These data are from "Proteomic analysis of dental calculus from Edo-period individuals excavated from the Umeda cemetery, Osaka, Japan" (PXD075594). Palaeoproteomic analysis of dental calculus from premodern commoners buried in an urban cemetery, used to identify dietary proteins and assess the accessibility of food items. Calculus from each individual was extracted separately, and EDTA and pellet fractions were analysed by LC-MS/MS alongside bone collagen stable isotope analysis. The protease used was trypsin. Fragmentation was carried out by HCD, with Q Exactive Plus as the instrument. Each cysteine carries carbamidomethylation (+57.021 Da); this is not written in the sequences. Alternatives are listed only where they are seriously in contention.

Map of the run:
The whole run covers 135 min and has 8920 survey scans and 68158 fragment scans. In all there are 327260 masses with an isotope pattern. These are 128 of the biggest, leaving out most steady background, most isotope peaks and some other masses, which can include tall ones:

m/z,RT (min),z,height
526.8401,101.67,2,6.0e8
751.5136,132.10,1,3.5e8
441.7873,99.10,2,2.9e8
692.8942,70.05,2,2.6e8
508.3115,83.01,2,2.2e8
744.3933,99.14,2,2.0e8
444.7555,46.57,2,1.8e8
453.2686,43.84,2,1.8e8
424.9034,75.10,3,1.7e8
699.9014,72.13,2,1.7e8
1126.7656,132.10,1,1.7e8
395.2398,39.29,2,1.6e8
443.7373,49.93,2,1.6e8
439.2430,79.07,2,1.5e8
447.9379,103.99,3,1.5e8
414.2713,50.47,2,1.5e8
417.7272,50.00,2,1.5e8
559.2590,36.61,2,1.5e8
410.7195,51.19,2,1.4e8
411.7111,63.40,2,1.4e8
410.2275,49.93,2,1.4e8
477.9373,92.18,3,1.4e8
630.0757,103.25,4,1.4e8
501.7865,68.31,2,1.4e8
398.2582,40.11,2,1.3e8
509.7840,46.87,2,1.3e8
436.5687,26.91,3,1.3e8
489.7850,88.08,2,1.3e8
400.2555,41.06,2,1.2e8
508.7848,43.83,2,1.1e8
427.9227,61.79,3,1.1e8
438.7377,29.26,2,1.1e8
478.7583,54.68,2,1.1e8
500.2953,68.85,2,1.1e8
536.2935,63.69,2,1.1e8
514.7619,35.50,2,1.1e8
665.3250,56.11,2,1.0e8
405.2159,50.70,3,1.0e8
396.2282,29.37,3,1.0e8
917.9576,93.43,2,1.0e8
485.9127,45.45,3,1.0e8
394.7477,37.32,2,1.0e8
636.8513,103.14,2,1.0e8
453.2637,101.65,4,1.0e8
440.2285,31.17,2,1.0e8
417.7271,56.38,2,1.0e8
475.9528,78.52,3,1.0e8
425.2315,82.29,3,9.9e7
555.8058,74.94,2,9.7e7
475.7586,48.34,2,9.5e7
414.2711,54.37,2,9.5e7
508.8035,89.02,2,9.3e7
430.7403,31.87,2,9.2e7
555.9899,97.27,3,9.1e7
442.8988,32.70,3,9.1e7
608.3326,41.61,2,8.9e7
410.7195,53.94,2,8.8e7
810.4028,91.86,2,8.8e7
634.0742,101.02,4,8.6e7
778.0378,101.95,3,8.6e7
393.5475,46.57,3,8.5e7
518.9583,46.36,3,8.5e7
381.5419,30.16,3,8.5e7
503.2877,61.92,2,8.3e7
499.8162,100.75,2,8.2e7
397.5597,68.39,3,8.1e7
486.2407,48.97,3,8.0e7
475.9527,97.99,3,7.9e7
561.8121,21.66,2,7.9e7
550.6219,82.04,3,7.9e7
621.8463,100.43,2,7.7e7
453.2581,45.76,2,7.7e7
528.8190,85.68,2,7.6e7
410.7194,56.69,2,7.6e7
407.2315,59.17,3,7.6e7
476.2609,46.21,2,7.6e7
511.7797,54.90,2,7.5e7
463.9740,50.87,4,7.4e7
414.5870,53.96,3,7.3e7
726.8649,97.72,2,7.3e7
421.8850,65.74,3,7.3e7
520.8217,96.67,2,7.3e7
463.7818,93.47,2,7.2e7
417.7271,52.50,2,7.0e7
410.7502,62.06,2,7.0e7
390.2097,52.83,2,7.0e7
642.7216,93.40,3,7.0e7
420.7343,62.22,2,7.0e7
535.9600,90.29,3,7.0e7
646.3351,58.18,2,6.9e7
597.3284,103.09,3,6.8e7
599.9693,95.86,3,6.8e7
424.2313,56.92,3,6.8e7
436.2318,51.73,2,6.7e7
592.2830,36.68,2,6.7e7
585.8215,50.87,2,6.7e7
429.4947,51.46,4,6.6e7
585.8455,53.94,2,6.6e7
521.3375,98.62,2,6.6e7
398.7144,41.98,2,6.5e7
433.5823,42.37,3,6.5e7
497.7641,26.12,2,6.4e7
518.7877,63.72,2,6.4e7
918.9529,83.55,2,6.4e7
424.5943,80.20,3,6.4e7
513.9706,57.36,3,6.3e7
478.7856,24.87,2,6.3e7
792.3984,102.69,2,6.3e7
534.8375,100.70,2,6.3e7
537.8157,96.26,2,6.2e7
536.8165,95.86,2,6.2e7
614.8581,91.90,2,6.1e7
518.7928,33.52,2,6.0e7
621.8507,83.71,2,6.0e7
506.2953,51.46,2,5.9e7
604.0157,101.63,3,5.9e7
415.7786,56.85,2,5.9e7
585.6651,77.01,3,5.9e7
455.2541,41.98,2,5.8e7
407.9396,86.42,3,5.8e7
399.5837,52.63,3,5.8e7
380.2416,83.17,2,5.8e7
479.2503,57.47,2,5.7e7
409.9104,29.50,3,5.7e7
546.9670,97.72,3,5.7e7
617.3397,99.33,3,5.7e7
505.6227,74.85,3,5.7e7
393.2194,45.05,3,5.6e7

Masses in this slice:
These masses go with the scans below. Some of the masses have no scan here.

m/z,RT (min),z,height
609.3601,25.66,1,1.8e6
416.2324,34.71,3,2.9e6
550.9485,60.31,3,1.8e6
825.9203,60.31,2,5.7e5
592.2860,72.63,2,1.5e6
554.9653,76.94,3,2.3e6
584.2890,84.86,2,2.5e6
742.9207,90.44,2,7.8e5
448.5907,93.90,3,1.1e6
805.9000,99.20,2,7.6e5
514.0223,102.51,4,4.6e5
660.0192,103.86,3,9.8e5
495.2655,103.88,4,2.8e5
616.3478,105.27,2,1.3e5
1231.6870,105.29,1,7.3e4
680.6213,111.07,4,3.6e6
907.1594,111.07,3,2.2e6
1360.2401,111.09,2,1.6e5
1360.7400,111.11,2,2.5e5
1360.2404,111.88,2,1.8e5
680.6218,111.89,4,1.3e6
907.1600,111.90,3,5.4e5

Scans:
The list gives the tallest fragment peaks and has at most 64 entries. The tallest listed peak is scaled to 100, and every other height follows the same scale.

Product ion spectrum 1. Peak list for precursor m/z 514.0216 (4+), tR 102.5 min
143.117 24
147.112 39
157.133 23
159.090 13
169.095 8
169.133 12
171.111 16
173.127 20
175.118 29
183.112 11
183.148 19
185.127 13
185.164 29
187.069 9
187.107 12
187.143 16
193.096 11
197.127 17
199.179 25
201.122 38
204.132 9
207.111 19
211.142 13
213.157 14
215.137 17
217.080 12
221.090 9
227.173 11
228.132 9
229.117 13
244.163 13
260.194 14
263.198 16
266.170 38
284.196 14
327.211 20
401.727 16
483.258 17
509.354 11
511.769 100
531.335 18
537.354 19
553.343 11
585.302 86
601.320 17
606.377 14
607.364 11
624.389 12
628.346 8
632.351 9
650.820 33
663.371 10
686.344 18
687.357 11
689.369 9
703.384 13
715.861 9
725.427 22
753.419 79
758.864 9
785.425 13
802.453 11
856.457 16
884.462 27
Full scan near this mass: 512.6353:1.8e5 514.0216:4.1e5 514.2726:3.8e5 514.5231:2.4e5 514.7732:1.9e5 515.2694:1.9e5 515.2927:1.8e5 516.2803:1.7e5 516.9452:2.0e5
Ranked matches: {"ARVPLSEMFGYVGDLRSR": "high"}
Identified fragments:
mz,ion
169.133,int. VP-28
173.127,int. LS-28
175.118,y1
183.112,int. LS-18
183.148,int. PL-28
193.096,int. GY-28
197.127,int. VP
201.122,int. LS
211.142,int. PL
217.080,int. SE
221.090,int. GY
229.117,int. DL
266.170,y4^2
327.211,b3
401.727,y7^2
483.258,y8^2
509.354,a5
511.769,y9^2
531.335,y4
537.354,b5
585.302,y10^2
606.377,b6-18
624.389,b6
628.346,y5-18
650.820,y11^2
686.344,y6-17
703.384,y6
725.427,a7
753.419,b7
758.864,y13^2
785.425,y7-17
802.453,y7
884.462,b8

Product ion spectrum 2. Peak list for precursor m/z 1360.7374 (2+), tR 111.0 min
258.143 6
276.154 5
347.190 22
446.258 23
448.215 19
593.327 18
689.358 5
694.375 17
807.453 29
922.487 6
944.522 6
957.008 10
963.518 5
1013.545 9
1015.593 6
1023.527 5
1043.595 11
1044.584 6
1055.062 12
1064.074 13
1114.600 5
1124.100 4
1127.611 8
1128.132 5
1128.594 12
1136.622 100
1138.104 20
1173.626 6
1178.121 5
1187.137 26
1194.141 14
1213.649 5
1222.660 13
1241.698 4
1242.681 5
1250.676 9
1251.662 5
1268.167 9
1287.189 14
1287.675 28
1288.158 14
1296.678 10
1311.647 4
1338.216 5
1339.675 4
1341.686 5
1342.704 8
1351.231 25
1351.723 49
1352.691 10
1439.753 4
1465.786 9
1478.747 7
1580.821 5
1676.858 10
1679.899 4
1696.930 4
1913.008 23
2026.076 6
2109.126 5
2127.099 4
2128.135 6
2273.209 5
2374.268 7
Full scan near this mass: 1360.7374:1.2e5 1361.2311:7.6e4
Ranked matches: {"GKFDGLAVRVPTPTGSLTDLTFVAEK selected as M+1": "high"}
Identified fragments:
mz,ion
258.143,y2-18
276.154,y2
347.190,y3
446.258,y4
448.215,b4
593.327,y5
689.358,b7
694.375,y6
807.453,y7
922.487,y8
944.522,b9
957.008,b19^2
1013.545,b20^2
1015.593,a10
1023.527,y9
1043.595,b10
1055.062,b21-18^2
1064.074,b21^2
1127.611,y22-18^2
1128.594,b22-18^2
1136.622,y10
1178.121,b23-18^2
1187.137,b23^2
1194.141,y23^2
1213.649,b24-18^2
1222.660,b24^2
1241.698,b12
1287.189,b25^2
1351.231,precursor-18^2
1351.723,precursor-17^2
1478.747,y14
1676.858,y16
1679.899,b17-17
1696.930,b17
1913.008,b19
2026.076,b20
2109.126,b21-18

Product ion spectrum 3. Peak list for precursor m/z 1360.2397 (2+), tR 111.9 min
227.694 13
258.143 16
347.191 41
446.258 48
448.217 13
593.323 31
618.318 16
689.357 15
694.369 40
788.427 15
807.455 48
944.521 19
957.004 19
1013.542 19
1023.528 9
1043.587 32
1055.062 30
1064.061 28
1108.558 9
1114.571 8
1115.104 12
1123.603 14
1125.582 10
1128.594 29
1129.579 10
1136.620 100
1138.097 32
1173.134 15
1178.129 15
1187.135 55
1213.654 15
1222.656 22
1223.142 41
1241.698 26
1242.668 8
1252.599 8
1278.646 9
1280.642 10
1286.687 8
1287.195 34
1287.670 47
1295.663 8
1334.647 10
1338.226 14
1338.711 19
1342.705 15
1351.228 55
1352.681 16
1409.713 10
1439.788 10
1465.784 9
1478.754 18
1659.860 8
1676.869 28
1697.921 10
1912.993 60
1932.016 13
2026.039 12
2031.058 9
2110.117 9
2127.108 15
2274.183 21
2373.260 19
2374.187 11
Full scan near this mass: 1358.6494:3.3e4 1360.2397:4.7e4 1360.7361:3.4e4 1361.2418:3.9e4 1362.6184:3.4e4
Ranked matches: {"GKFDGLAVRVPTPTGSLTDLTFVAEK": "high"}
Identified fragments:
mz,ion
258.143,y2-18
347.191,y3
446.258,y4
448.217,b4
593.323,y5
618.318,b6
689.357,b7
694.369,y6
788.427,b8
807.455,y7
944.521,b9
957.004,b19^2
1013.542,b20^2
1023.528,y9
1043.587,b10
1055.062,b21-18^2
1064.061,b21^2
1123.603,b11-17
1128.594,b22-18^2
1136.620,y10
1178.129,b23-18^2
1187.135,b23^2
1213.654,b24-18^2
1222.656,b24^2
1241.698,b12
1278.646,b25-17^2
1280.642,y12
1287.195,b25^2
1351.228,precursor-18^2
1439.788,b14
1478.754,y14
1659.860,y16-17
1676.869,y16
1912.993,b19
1932.016,y18
2110.117,b21-17
2127.108,b21
2274.183,b22
2373.260,b23

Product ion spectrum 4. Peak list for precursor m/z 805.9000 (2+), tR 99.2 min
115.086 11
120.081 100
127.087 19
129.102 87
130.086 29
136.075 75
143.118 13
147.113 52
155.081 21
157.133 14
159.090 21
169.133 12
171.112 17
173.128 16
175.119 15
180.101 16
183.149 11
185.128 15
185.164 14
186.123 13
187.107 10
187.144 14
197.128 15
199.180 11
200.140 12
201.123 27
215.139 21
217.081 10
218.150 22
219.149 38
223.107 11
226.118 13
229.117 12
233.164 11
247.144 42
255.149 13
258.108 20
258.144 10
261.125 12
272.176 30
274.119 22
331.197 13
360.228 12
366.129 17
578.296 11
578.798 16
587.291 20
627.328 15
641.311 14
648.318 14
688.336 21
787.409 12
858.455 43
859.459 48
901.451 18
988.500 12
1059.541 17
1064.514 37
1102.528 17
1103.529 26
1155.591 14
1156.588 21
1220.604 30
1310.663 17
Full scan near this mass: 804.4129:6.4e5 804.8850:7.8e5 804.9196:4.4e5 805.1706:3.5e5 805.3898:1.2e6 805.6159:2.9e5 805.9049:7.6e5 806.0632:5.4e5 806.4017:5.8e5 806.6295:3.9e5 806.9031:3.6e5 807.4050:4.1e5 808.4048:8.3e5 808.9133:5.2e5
Ranked matches: {"GSFVGVYNVTPQ[Deamidated]WR": "fairly high"}
Identified fragments:
mz,ion
120.081,F immonium
136.075,Y immonium
159.090,W immonium
175.119,y1
274.119,b3-18
587.291,y4
688.336,y5
787.409,y6
901.451,y7
1064.514,y8
1220.604,y10

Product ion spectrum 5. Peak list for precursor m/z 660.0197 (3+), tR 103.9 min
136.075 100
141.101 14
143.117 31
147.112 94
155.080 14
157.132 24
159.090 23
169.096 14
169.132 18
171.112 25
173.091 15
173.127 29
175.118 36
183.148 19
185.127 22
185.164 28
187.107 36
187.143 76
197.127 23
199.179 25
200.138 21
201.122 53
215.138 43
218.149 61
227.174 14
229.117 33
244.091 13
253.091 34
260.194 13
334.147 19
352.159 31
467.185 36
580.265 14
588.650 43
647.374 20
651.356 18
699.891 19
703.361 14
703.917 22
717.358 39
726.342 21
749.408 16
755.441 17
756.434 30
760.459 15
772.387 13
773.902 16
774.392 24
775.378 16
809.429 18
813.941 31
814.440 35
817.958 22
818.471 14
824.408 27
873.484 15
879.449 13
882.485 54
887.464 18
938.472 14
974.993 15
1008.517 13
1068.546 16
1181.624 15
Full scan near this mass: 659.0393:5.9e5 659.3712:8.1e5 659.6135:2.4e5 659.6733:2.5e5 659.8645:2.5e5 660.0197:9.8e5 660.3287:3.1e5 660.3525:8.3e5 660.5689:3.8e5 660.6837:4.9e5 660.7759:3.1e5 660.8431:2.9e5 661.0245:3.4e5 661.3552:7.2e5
Ranked matches: {"DVHDIMDEAGVRIPVIAK": "fairly high"}
Identified fragments:
mz,ion
147.112,y1
187.107,a2
200.138,y2-18
201.122,y2-17
218.149,y2
334.147,b3-18
352.159,b3
467.185,b4
580.265,b5
588.650,y16^3
699.891,y13^2
726.342,b13^2
756.434,y14^2
813.941,y15^2
814.440,y15^2 13C
824.408,b15^2
882.485,y16^2

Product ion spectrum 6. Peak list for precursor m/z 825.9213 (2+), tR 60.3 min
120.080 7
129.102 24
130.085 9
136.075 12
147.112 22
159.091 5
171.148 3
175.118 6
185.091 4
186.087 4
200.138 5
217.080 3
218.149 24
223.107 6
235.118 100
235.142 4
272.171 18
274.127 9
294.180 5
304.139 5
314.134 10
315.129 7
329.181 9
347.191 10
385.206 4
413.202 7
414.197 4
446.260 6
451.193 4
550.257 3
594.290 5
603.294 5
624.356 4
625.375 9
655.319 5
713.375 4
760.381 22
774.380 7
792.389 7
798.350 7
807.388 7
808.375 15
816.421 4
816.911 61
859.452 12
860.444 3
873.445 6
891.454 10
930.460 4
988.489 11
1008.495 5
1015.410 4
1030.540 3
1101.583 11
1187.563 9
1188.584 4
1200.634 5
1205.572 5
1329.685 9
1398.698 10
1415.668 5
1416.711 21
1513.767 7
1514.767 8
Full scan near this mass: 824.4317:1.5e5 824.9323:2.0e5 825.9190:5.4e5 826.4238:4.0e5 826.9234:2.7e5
Ranked matches: {"HPSEVLEVGQEVEAK": "high"}
Identified fragments:
mz,ion
129.102,y1-18
130.085,y1-17
147.112,y1
185.091,int. PS
186.087,int. GQ
200.138,y2-18
217.080,int. SE
218.149,y2
235.118,b2
304.139,b3-18
314.134,int. PSE
315.129,int. GQE
329.181,y3-18
347.191,y3
413.202,int. PSEV
414.197,int. EVGQ
446.260,y4
451.193,b4
550.257,b5
594.290,b11-18^2
603.294,b11^2
760.381,y7
774.380,b7-18
792.389,b7
816.911,precursor-18^2
859.452,y8
873.445,b8-18
891.454,b8
930.460,b9-18
988.489,y9
1101.583,y10
1187.563,b11-18
1200.634,y11
1205.572,b11
1329.685,y12
1398.698,y13-18
1415.668,b13-18
1416.711,y13
1513.767,y14
1514.767,y14 13C

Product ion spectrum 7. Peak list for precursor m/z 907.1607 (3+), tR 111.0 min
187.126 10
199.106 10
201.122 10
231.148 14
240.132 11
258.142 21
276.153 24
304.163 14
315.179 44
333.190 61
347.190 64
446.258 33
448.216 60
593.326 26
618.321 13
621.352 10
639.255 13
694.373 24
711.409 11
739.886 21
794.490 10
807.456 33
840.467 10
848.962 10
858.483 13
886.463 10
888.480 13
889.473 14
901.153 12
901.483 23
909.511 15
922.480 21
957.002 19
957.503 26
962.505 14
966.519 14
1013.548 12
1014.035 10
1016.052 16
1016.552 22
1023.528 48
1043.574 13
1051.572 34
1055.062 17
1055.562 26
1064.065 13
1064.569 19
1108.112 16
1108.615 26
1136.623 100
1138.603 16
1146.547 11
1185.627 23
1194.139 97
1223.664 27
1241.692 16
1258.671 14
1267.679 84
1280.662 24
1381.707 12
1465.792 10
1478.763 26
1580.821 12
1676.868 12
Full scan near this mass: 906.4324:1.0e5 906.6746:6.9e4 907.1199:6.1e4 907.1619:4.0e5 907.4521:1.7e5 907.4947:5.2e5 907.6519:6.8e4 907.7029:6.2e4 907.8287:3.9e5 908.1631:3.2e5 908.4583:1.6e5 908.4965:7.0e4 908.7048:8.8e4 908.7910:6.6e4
The same neutral mass as scan 3, in a different charge state. Recurring here: scan 3's y4, y5, y6, y7, y9, y12, y14 and y16.
Ranked matches: {"GKFDGLAVRVPTPTGSLTDLTFVAEK": "high"}
Identified fragments:
mz,ion
199.106,int. PT
201.122,int. SL
258.142,y2-18
276.153,y2
315.179,b3-18
333.190,b3
347.190,y3
446.258,y4
448.216,b4
593.326,y5
618.321,b6
621.352,b12^2
694.373,y6
739.886,y14^2
807.456,y7
848.962,b17^2
901.153,precursor-18^3
901.483,precursor-17^3
922.480,y8
957.002,b19^2
957.503,b19^2 13C
966.519,y18^2
1013.548,b20^2
1016.052,y19^2
1016.552,y19^2 13C
1023.528,y9
1051.572,y20^2
1055.062,b21-18^2
1055.562,b21-17^2
1064.065,b21^2
1064.569,b21^2 13C
1108.112,y21^2
1108.615,y21^2 13C
1185.627,y23-17^2
1194.139,y23^2
1241.692,b12
1258.671,y24-18^2
1267.679,y24^2
1280.662,y12
1381.707,y13
1478.763,y14
1676.868,y16

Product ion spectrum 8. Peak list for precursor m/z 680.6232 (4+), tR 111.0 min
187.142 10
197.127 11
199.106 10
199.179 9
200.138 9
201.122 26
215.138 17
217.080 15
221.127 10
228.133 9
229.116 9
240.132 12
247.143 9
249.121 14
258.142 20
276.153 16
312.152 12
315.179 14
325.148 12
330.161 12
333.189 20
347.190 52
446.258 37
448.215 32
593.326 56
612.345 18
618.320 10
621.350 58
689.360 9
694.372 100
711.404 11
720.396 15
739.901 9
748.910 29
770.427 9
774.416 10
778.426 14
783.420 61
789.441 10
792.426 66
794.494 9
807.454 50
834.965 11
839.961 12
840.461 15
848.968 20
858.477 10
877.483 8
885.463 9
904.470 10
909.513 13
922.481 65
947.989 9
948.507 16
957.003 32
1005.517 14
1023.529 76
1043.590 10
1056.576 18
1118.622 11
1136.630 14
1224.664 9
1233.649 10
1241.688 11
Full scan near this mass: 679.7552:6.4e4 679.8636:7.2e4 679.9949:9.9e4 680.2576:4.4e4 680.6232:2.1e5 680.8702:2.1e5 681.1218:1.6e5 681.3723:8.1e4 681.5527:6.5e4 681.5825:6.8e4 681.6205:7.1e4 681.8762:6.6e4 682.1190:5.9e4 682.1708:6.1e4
Same neutral mass as scan 3, at another charge. Recurring here: that scan's b12, b19^2, y3, y4, y5, y6, y7 and y9.
Ranked matches: {"GKFDGLAVRVPTPTGSLTDLTFVAEK": "high"}
Identified fragments:
mz,ion
187.142,int. LT-28
197.127,int. VP
199.106,int. PT
201.122,int. SL
215.138,int. LT
217.080,int. TD
221.127,int. TF-28
229.116,int. DL
247.143,int. FV
249.121,int. TF
258.142,y2-18
276.153,y2
315.179,b3-18
330.161,y3-17
333.189,b3
347.190,y3
446.258,y4
448.215,b4
593.326,y5
612.345,b12-18^2
618.320,b6
621.350,b12^2
689.360,b7
694.372,y6
720.396,b14^2
739.901,b15-18^2
748.910,b15^2
783.420,b16-18^2
789.441,y7-18
792.426,b16^2
807.454,y7
839.961,b17-18^2
840.461,b17-17^2
848.968,b17^2
904.470,y8-18
922.481,y8
957.003,b19^2
1005.517,y9-18
1023.529,y9
1043.590,b10
1224.664,b12-17
1241.688,b12

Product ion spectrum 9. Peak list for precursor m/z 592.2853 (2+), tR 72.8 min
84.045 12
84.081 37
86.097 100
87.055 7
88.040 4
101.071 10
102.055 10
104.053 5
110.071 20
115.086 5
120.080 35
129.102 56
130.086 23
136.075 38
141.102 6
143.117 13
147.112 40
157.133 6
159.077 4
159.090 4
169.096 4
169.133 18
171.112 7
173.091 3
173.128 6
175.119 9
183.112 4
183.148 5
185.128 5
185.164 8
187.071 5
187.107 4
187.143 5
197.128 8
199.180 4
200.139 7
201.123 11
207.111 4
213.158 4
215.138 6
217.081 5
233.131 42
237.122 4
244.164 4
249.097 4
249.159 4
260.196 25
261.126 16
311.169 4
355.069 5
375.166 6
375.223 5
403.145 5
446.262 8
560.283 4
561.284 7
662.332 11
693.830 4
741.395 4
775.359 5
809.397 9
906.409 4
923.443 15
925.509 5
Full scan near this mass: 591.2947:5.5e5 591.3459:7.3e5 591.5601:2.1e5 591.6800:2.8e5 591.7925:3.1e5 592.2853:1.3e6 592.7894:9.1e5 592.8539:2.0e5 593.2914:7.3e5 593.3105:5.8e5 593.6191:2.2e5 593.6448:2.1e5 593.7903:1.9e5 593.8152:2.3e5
Ranked matches: {"M[Oxidation]LNFTDADLK": "high"}
Identified fragments:
mz,ion
84.081,K-17 immonium
86.097,L/I immonium
87.055,N immonium
88.040,D immonium
104.053,M immonium
120.080,F immonium
129.102,y1-18
130.086,y1-17
147.112,y1
159.077,int. DA-28
187.071,int. DA
197.128,b2-64
217.081,int. TD
233.131,a2
260.196,y2
261.126,b2
311.169,b3-64
375.166,b3
375.223,y3
403.145,int. TDAD
446.262,y4
560.283,precursor-64^2
561.284,y5
662.332,y6
809.397,y7
906.409,y8-17
923.443,y8

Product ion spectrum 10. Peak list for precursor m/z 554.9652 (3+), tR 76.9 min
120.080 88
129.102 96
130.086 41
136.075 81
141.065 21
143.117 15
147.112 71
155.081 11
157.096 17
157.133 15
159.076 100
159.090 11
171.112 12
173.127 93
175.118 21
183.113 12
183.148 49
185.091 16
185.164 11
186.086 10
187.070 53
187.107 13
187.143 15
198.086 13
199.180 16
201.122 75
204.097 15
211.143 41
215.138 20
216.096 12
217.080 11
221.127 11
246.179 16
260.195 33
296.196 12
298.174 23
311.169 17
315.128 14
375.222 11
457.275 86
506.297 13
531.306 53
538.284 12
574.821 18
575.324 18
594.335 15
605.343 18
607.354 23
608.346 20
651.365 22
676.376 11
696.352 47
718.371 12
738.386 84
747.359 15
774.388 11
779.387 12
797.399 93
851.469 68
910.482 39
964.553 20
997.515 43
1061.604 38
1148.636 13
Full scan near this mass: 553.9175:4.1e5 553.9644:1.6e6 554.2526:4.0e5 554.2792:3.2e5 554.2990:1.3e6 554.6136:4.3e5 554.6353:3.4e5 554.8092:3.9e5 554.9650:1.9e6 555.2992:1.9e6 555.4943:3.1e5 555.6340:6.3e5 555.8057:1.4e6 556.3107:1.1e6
Ranked matches: {"DAQSLSPLLSGHPNVK": "high"}
Identified fragments:
mz,ion
129.102,y1-18
130.086,y1-17
147.112,y1
159.076,a2
187.070,b2
246.179,y2
298.174,int. LSP
311.169,int. PNV
315.128,b3
457.275,y4
531.306,y10^2
574.821,y11^2
575.324,y11^2 13C
594.335,y5
738.386,y7
851.469,y8
964.553,y9
1061.604,y10
1148.636,y11

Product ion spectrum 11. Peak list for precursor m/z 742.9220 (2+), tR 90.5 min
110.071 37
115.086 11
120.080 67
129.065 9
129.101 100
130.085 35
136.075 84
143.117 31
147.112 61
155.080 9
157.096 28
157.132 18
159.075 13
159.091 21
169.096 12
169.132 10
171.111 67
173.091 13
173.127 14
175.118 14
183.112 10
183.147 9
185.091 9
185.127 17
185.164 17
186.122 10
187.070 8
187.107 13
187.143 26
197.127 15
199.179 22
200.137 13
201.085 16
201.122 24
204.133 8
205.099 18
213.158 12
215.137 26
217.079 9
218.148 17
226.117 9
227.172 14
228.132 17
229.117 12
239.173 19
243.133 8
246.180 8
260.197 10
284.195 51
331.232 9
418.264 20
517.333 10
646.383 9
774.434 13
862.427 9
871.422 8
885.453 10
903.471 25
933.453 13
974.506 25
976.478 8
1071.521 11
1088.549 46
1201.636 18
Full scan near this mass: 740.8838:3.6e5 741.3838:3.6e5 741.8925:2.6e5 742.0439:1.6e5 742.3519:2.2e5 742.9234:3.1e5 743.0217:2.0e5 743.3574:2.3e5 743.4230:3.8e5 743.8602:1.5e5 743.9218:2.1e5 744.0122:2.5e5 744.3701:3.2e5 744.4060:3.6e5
Ranked matches: {"VALLNAEQEVSLAK": "high"}
Identified fragments:
mz,ion
129.101,y1-18
130.085,y1-17
143.117,a2
147.112,y1
171.111,b2
200.137,y2-18
201.122,y2-17
218.148,y2
284.195,b3
331.232,y3
418.264,y4
517.333,y5
774.434,y7
885.453,y8-18
903.471,y8
974.506,y9
1071.521,y10-17
1088.549,y10
1201.636,y11

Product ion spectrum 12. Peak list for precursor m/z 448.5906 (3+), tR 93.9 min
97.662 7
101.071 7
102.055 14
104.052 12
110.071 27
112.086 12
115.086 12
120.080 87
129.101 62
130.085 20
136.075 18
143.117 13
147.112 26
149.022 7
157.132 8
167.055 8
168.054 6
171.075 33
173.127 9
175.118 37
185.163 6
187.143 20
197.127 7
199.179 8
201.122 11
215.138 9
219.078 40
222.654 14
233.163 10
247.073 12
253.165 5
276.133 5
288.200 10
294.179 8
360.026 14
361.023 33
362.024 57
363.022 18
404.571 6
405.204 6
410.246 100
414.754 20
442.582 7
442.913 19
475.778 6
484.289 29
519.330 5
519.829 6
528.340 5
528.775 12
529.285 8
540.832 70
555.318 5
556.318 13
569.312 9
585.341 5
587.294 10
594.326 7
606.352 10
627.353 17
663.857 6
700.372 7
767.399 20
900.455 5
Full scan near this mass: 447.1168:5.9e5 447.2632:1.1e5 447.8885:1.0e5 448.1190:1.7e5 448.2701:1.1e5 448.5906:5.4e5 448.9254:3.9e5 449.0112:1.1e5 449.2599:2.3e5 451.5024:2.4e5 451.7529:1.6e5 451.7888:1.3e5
Ranked matches: {"DMLRALAQ[Deamidated]RLR": "high"}
Identified fragments:
mz,ion
104.052,M immonium
112.086,R-17 immonium
175.118,y1
219.078,a2
222.654,y3^2
247.073,b2
288.200,y2
410.246,y10^3
414.754,y7^2
442.582,precursor-18^3
442.913,precursor-17^3
484.289,y8-17^2
540.832,y9-17^2
556.318,y4-17
587.294,b5
606.352,y10-17^2
627.353,y5-17
700.372,b6
900.455,b8

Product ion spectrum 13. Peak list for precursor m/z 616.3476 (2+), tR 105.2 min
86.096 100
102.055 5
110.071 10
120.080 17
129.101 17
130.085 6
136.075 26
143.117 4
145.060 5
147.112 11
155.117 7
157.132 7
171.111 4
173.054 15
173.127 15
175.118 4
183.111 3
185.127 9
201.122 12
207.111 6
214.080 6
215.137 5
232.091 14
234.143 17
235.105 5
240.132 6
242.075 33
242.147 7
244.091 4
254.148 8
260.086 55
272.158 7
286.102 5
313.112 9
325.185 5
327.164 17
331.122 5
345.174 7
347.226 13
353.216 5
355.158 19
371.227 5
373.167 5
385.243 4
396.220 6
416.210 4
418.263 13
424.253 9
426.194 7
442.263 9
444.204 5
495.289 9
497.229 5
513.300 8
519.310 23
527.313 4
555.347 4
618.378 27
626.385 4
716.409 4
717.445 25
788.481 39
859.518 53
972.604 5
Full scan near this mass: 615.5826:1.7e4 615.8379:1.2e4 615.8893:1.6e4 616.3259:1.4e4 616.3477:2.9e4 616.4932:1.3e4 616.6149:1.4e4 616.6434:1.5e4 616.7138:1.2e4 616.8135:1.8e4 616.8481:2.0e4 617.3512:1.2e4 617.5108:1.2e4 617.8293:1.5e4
Ranked matches: {"DGSIAAVVTALSK": "high"}
Identified fragments:
mz,ion
86.096,L/I immonium
129.101,y1-18
130.085,y1-17
143.117,int. AV-28
145.060,a2
147.112,y1
157.132,int. IA-28
171.111,int. AV
173.054,b2
173.127,int. SI-28
183.111,int. SI-18
185.127,int. IA
201.122,int. SI
232.091,a3
234.143,y2
242.075,b3-18
242.147,int. AAV
254.148,int. SIA-18
260.086,b3
272.158,int. SIA
345.174,a4
347.226,y3
355.158,b4-18
371.227,int. AVVT
373.167,b4
385.243,int. VTAL
416.210,a5
418.263,y4
426.194,b5-18
444.204,b5
497.229,b6-18
519.310,y5
618.378,y6
717.445,y7
788.481,y8
859.518,y9
972.604,y10

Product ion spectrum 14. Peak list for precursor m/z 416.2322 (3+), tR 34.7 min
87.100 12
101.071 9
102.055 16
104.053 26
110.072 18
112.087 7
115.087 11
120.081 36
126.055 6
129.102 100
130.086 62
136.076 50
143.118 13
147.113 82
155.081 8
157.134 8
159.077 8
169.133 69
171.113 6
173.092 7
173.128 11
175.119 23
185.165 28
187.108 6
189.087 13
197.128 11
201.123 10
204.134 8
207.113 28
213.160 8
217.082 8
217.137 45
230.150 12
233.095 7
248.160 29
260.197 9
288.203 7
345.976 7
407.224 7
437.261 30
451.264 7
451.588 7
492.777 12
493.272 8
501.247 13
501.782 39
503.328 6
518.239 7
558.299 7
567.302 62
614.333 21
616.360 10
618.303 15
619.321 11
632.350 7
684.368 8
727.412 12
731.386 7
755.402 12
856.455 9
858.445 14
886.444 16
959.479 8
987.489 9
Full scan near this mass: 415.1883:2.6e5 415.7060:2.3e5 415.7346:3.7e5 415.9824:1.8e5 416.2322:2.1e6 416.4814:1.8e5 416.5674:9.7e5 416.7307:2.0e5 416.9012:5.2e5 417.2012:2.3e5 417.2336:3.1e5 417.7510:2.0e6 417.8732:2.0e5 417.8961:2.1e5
Ranked matches: unidentified

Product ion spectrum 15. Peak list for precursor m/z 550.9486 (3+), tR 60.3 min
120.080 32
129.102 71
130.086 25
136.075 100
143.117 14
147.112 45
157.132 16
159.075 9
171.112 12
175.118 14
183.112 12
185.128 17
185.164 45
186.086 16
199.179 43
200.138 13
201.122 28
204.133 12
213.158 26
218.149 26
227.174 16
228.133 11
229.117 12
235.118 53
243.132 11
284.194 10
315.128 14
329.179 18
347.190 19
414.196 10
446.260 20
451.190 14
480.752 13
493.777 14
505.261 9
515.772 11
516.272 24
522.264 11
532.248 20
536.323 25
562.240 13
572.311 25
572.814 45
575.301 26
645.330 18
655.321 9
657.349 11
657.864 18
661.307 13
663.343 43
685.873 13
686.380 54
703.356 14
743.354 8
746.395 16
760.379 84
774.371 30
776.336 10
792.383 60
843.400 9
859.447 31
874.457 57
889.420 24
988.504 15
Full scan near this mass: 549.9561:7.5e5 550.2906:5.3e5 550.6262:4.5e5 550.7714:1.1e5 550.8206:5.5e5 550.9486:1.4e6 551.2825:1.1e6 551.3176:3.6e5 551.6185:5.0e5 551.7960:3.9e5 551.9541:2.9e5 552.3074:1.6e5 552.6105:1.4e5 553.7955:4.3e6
Same neutral mass as scan 6, at another charge and at about the same time. Shared peaks include that scan's b4, b7, y1, y2, y3, y4, y7 and y8.
Ranked matches: {"HPSEVLEVGQEVEAK": "high"}
Identified fragments:
mz,ion
129.102,y1-18
130.086,y1-17
147.112,y1
200.138,y2-18
201.122,y2-17
218.149,y2
235.118,b2
315.128,int. GQE
329.179,y3-18
347.190,y3
414.196,int. EVGQ
446.260,y4
451.190,b4
505.261,y14^3
532.248,b5-18
575.301,y5
645.330,b6-18
663.343,b6
703.356,y6
743.354,y7-17
760.379,y7
774.371,b7-18
792.383,b7
859.447,y8

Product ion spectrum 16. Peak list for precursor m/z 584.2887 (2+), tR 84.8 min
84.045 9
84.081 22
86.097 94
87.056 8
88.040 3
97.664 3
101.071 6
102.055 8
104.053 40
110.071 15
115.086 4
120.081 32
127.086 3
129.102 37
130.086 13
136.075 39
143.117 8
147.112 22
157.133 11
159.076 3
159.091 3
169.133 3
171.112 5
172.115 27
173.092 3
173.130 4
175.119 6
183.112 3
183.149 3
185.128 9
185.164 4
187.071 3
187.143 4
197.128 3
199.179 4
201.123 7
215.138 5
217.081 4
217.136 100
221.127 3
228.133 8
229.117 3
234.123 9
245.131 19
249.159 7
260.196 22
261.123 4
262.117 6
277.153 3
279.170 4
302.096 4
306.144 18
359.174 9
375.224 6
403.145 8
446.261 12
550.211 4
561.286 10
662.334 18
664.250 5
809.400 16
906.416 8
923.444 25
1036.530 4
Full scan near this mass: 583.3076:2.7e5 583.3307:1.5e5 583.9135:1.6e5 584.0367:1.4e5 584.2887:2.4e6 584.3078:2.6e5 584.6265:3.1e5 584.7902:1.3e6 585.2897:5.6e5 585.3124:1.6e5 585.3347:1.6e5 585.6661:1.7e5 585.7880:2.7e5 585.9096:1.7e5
Relative to scan 9, the neutral mass is about 15.99 Da lighter. Shared peaks include that scan's y1, y2, y3, y4, y5, y6, y7 and y8. Moved by the same mass: that scan's b2 to 245.131, b3 to 359.174.
Ranked matches: {"MLNFTDADLK": "high"}
Identified fragments:
mz,ion
84.081,K-17 immonium
86.097,L/I immonium
87.056,N immonium
88.040,D immonium
104.053,M immonium
120.081,F immonium
129.102,y1-18
130.086,y1-17
147.112,y1
159.076,int. DA-28
187.071,int. DA
201.123,int. DL-28
217.081,int. TD
217.136,a2
228.133,int. LN
229.117,int. DL
234.123,int. NF-28
245.131,b2
260.196,y2
262.117,int. NF
302.096,int. DAD
359.174,b3
375.224,y3
403.145,int. TDAD
446.261,y4
561.286,y5
662.334,y6
809.400,y7
906.416,y8-17
923.444,y8
1036.530,y9

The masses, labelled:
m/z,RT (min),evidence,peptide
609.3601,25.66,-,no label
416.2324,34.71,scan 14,no label
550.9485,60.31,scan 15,HPSEVLEVGQEVEAK
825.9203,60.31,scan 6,HPSEVLEVGQEVEAK
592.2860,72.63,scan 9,M[Oxidation]LNFTDADLK
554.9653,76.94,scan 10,DAQSLSPLLSGHPNVK
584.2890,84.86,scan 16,MLNFTDADLK
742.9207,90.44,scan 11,VALLNAEQEVSLAK
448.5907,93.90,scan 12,DMLRALAQ[Deamidated]RLR
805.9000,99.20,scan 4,GSFVGVYNVTPQ[Deamidated]WR
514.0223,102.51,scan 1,ARVPLSEMFGYVGDLRSR
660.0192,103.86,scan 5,DVHDIMDEAGVRIPVIAK
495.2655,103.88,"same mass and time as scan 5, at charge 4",DVHDIMDEAGVRIPVIAK
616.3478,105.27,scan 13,DGSIAAVVTALSK
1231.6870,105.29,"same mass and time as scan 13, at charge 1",DGSIAAVVTALSK
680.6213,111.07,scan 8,GKFDGLAVRVPTPTGSLTDLTFVAEK
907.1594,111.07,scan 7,GKFDGLAVRVPTPTGSLTDLTFVAEK
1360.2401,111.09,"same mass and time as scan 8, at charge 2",GKFDGLAVRVPTPTGSLTDLTFVAEK
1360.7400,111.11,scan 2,GKFDGLAVRVPTPTGSLTDLTFVAEK selected as M+1
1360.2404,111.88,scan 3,GKFDGLAVRVPTPTGSLTDLTFVAEK
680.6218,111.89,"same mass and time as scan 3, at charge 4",GKFDGLAVRVPTPTGSLTDLTFVAEK
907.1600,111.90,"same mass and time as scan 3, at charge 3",GKFDGLAVRVPTPTGSLTDLTFVAEK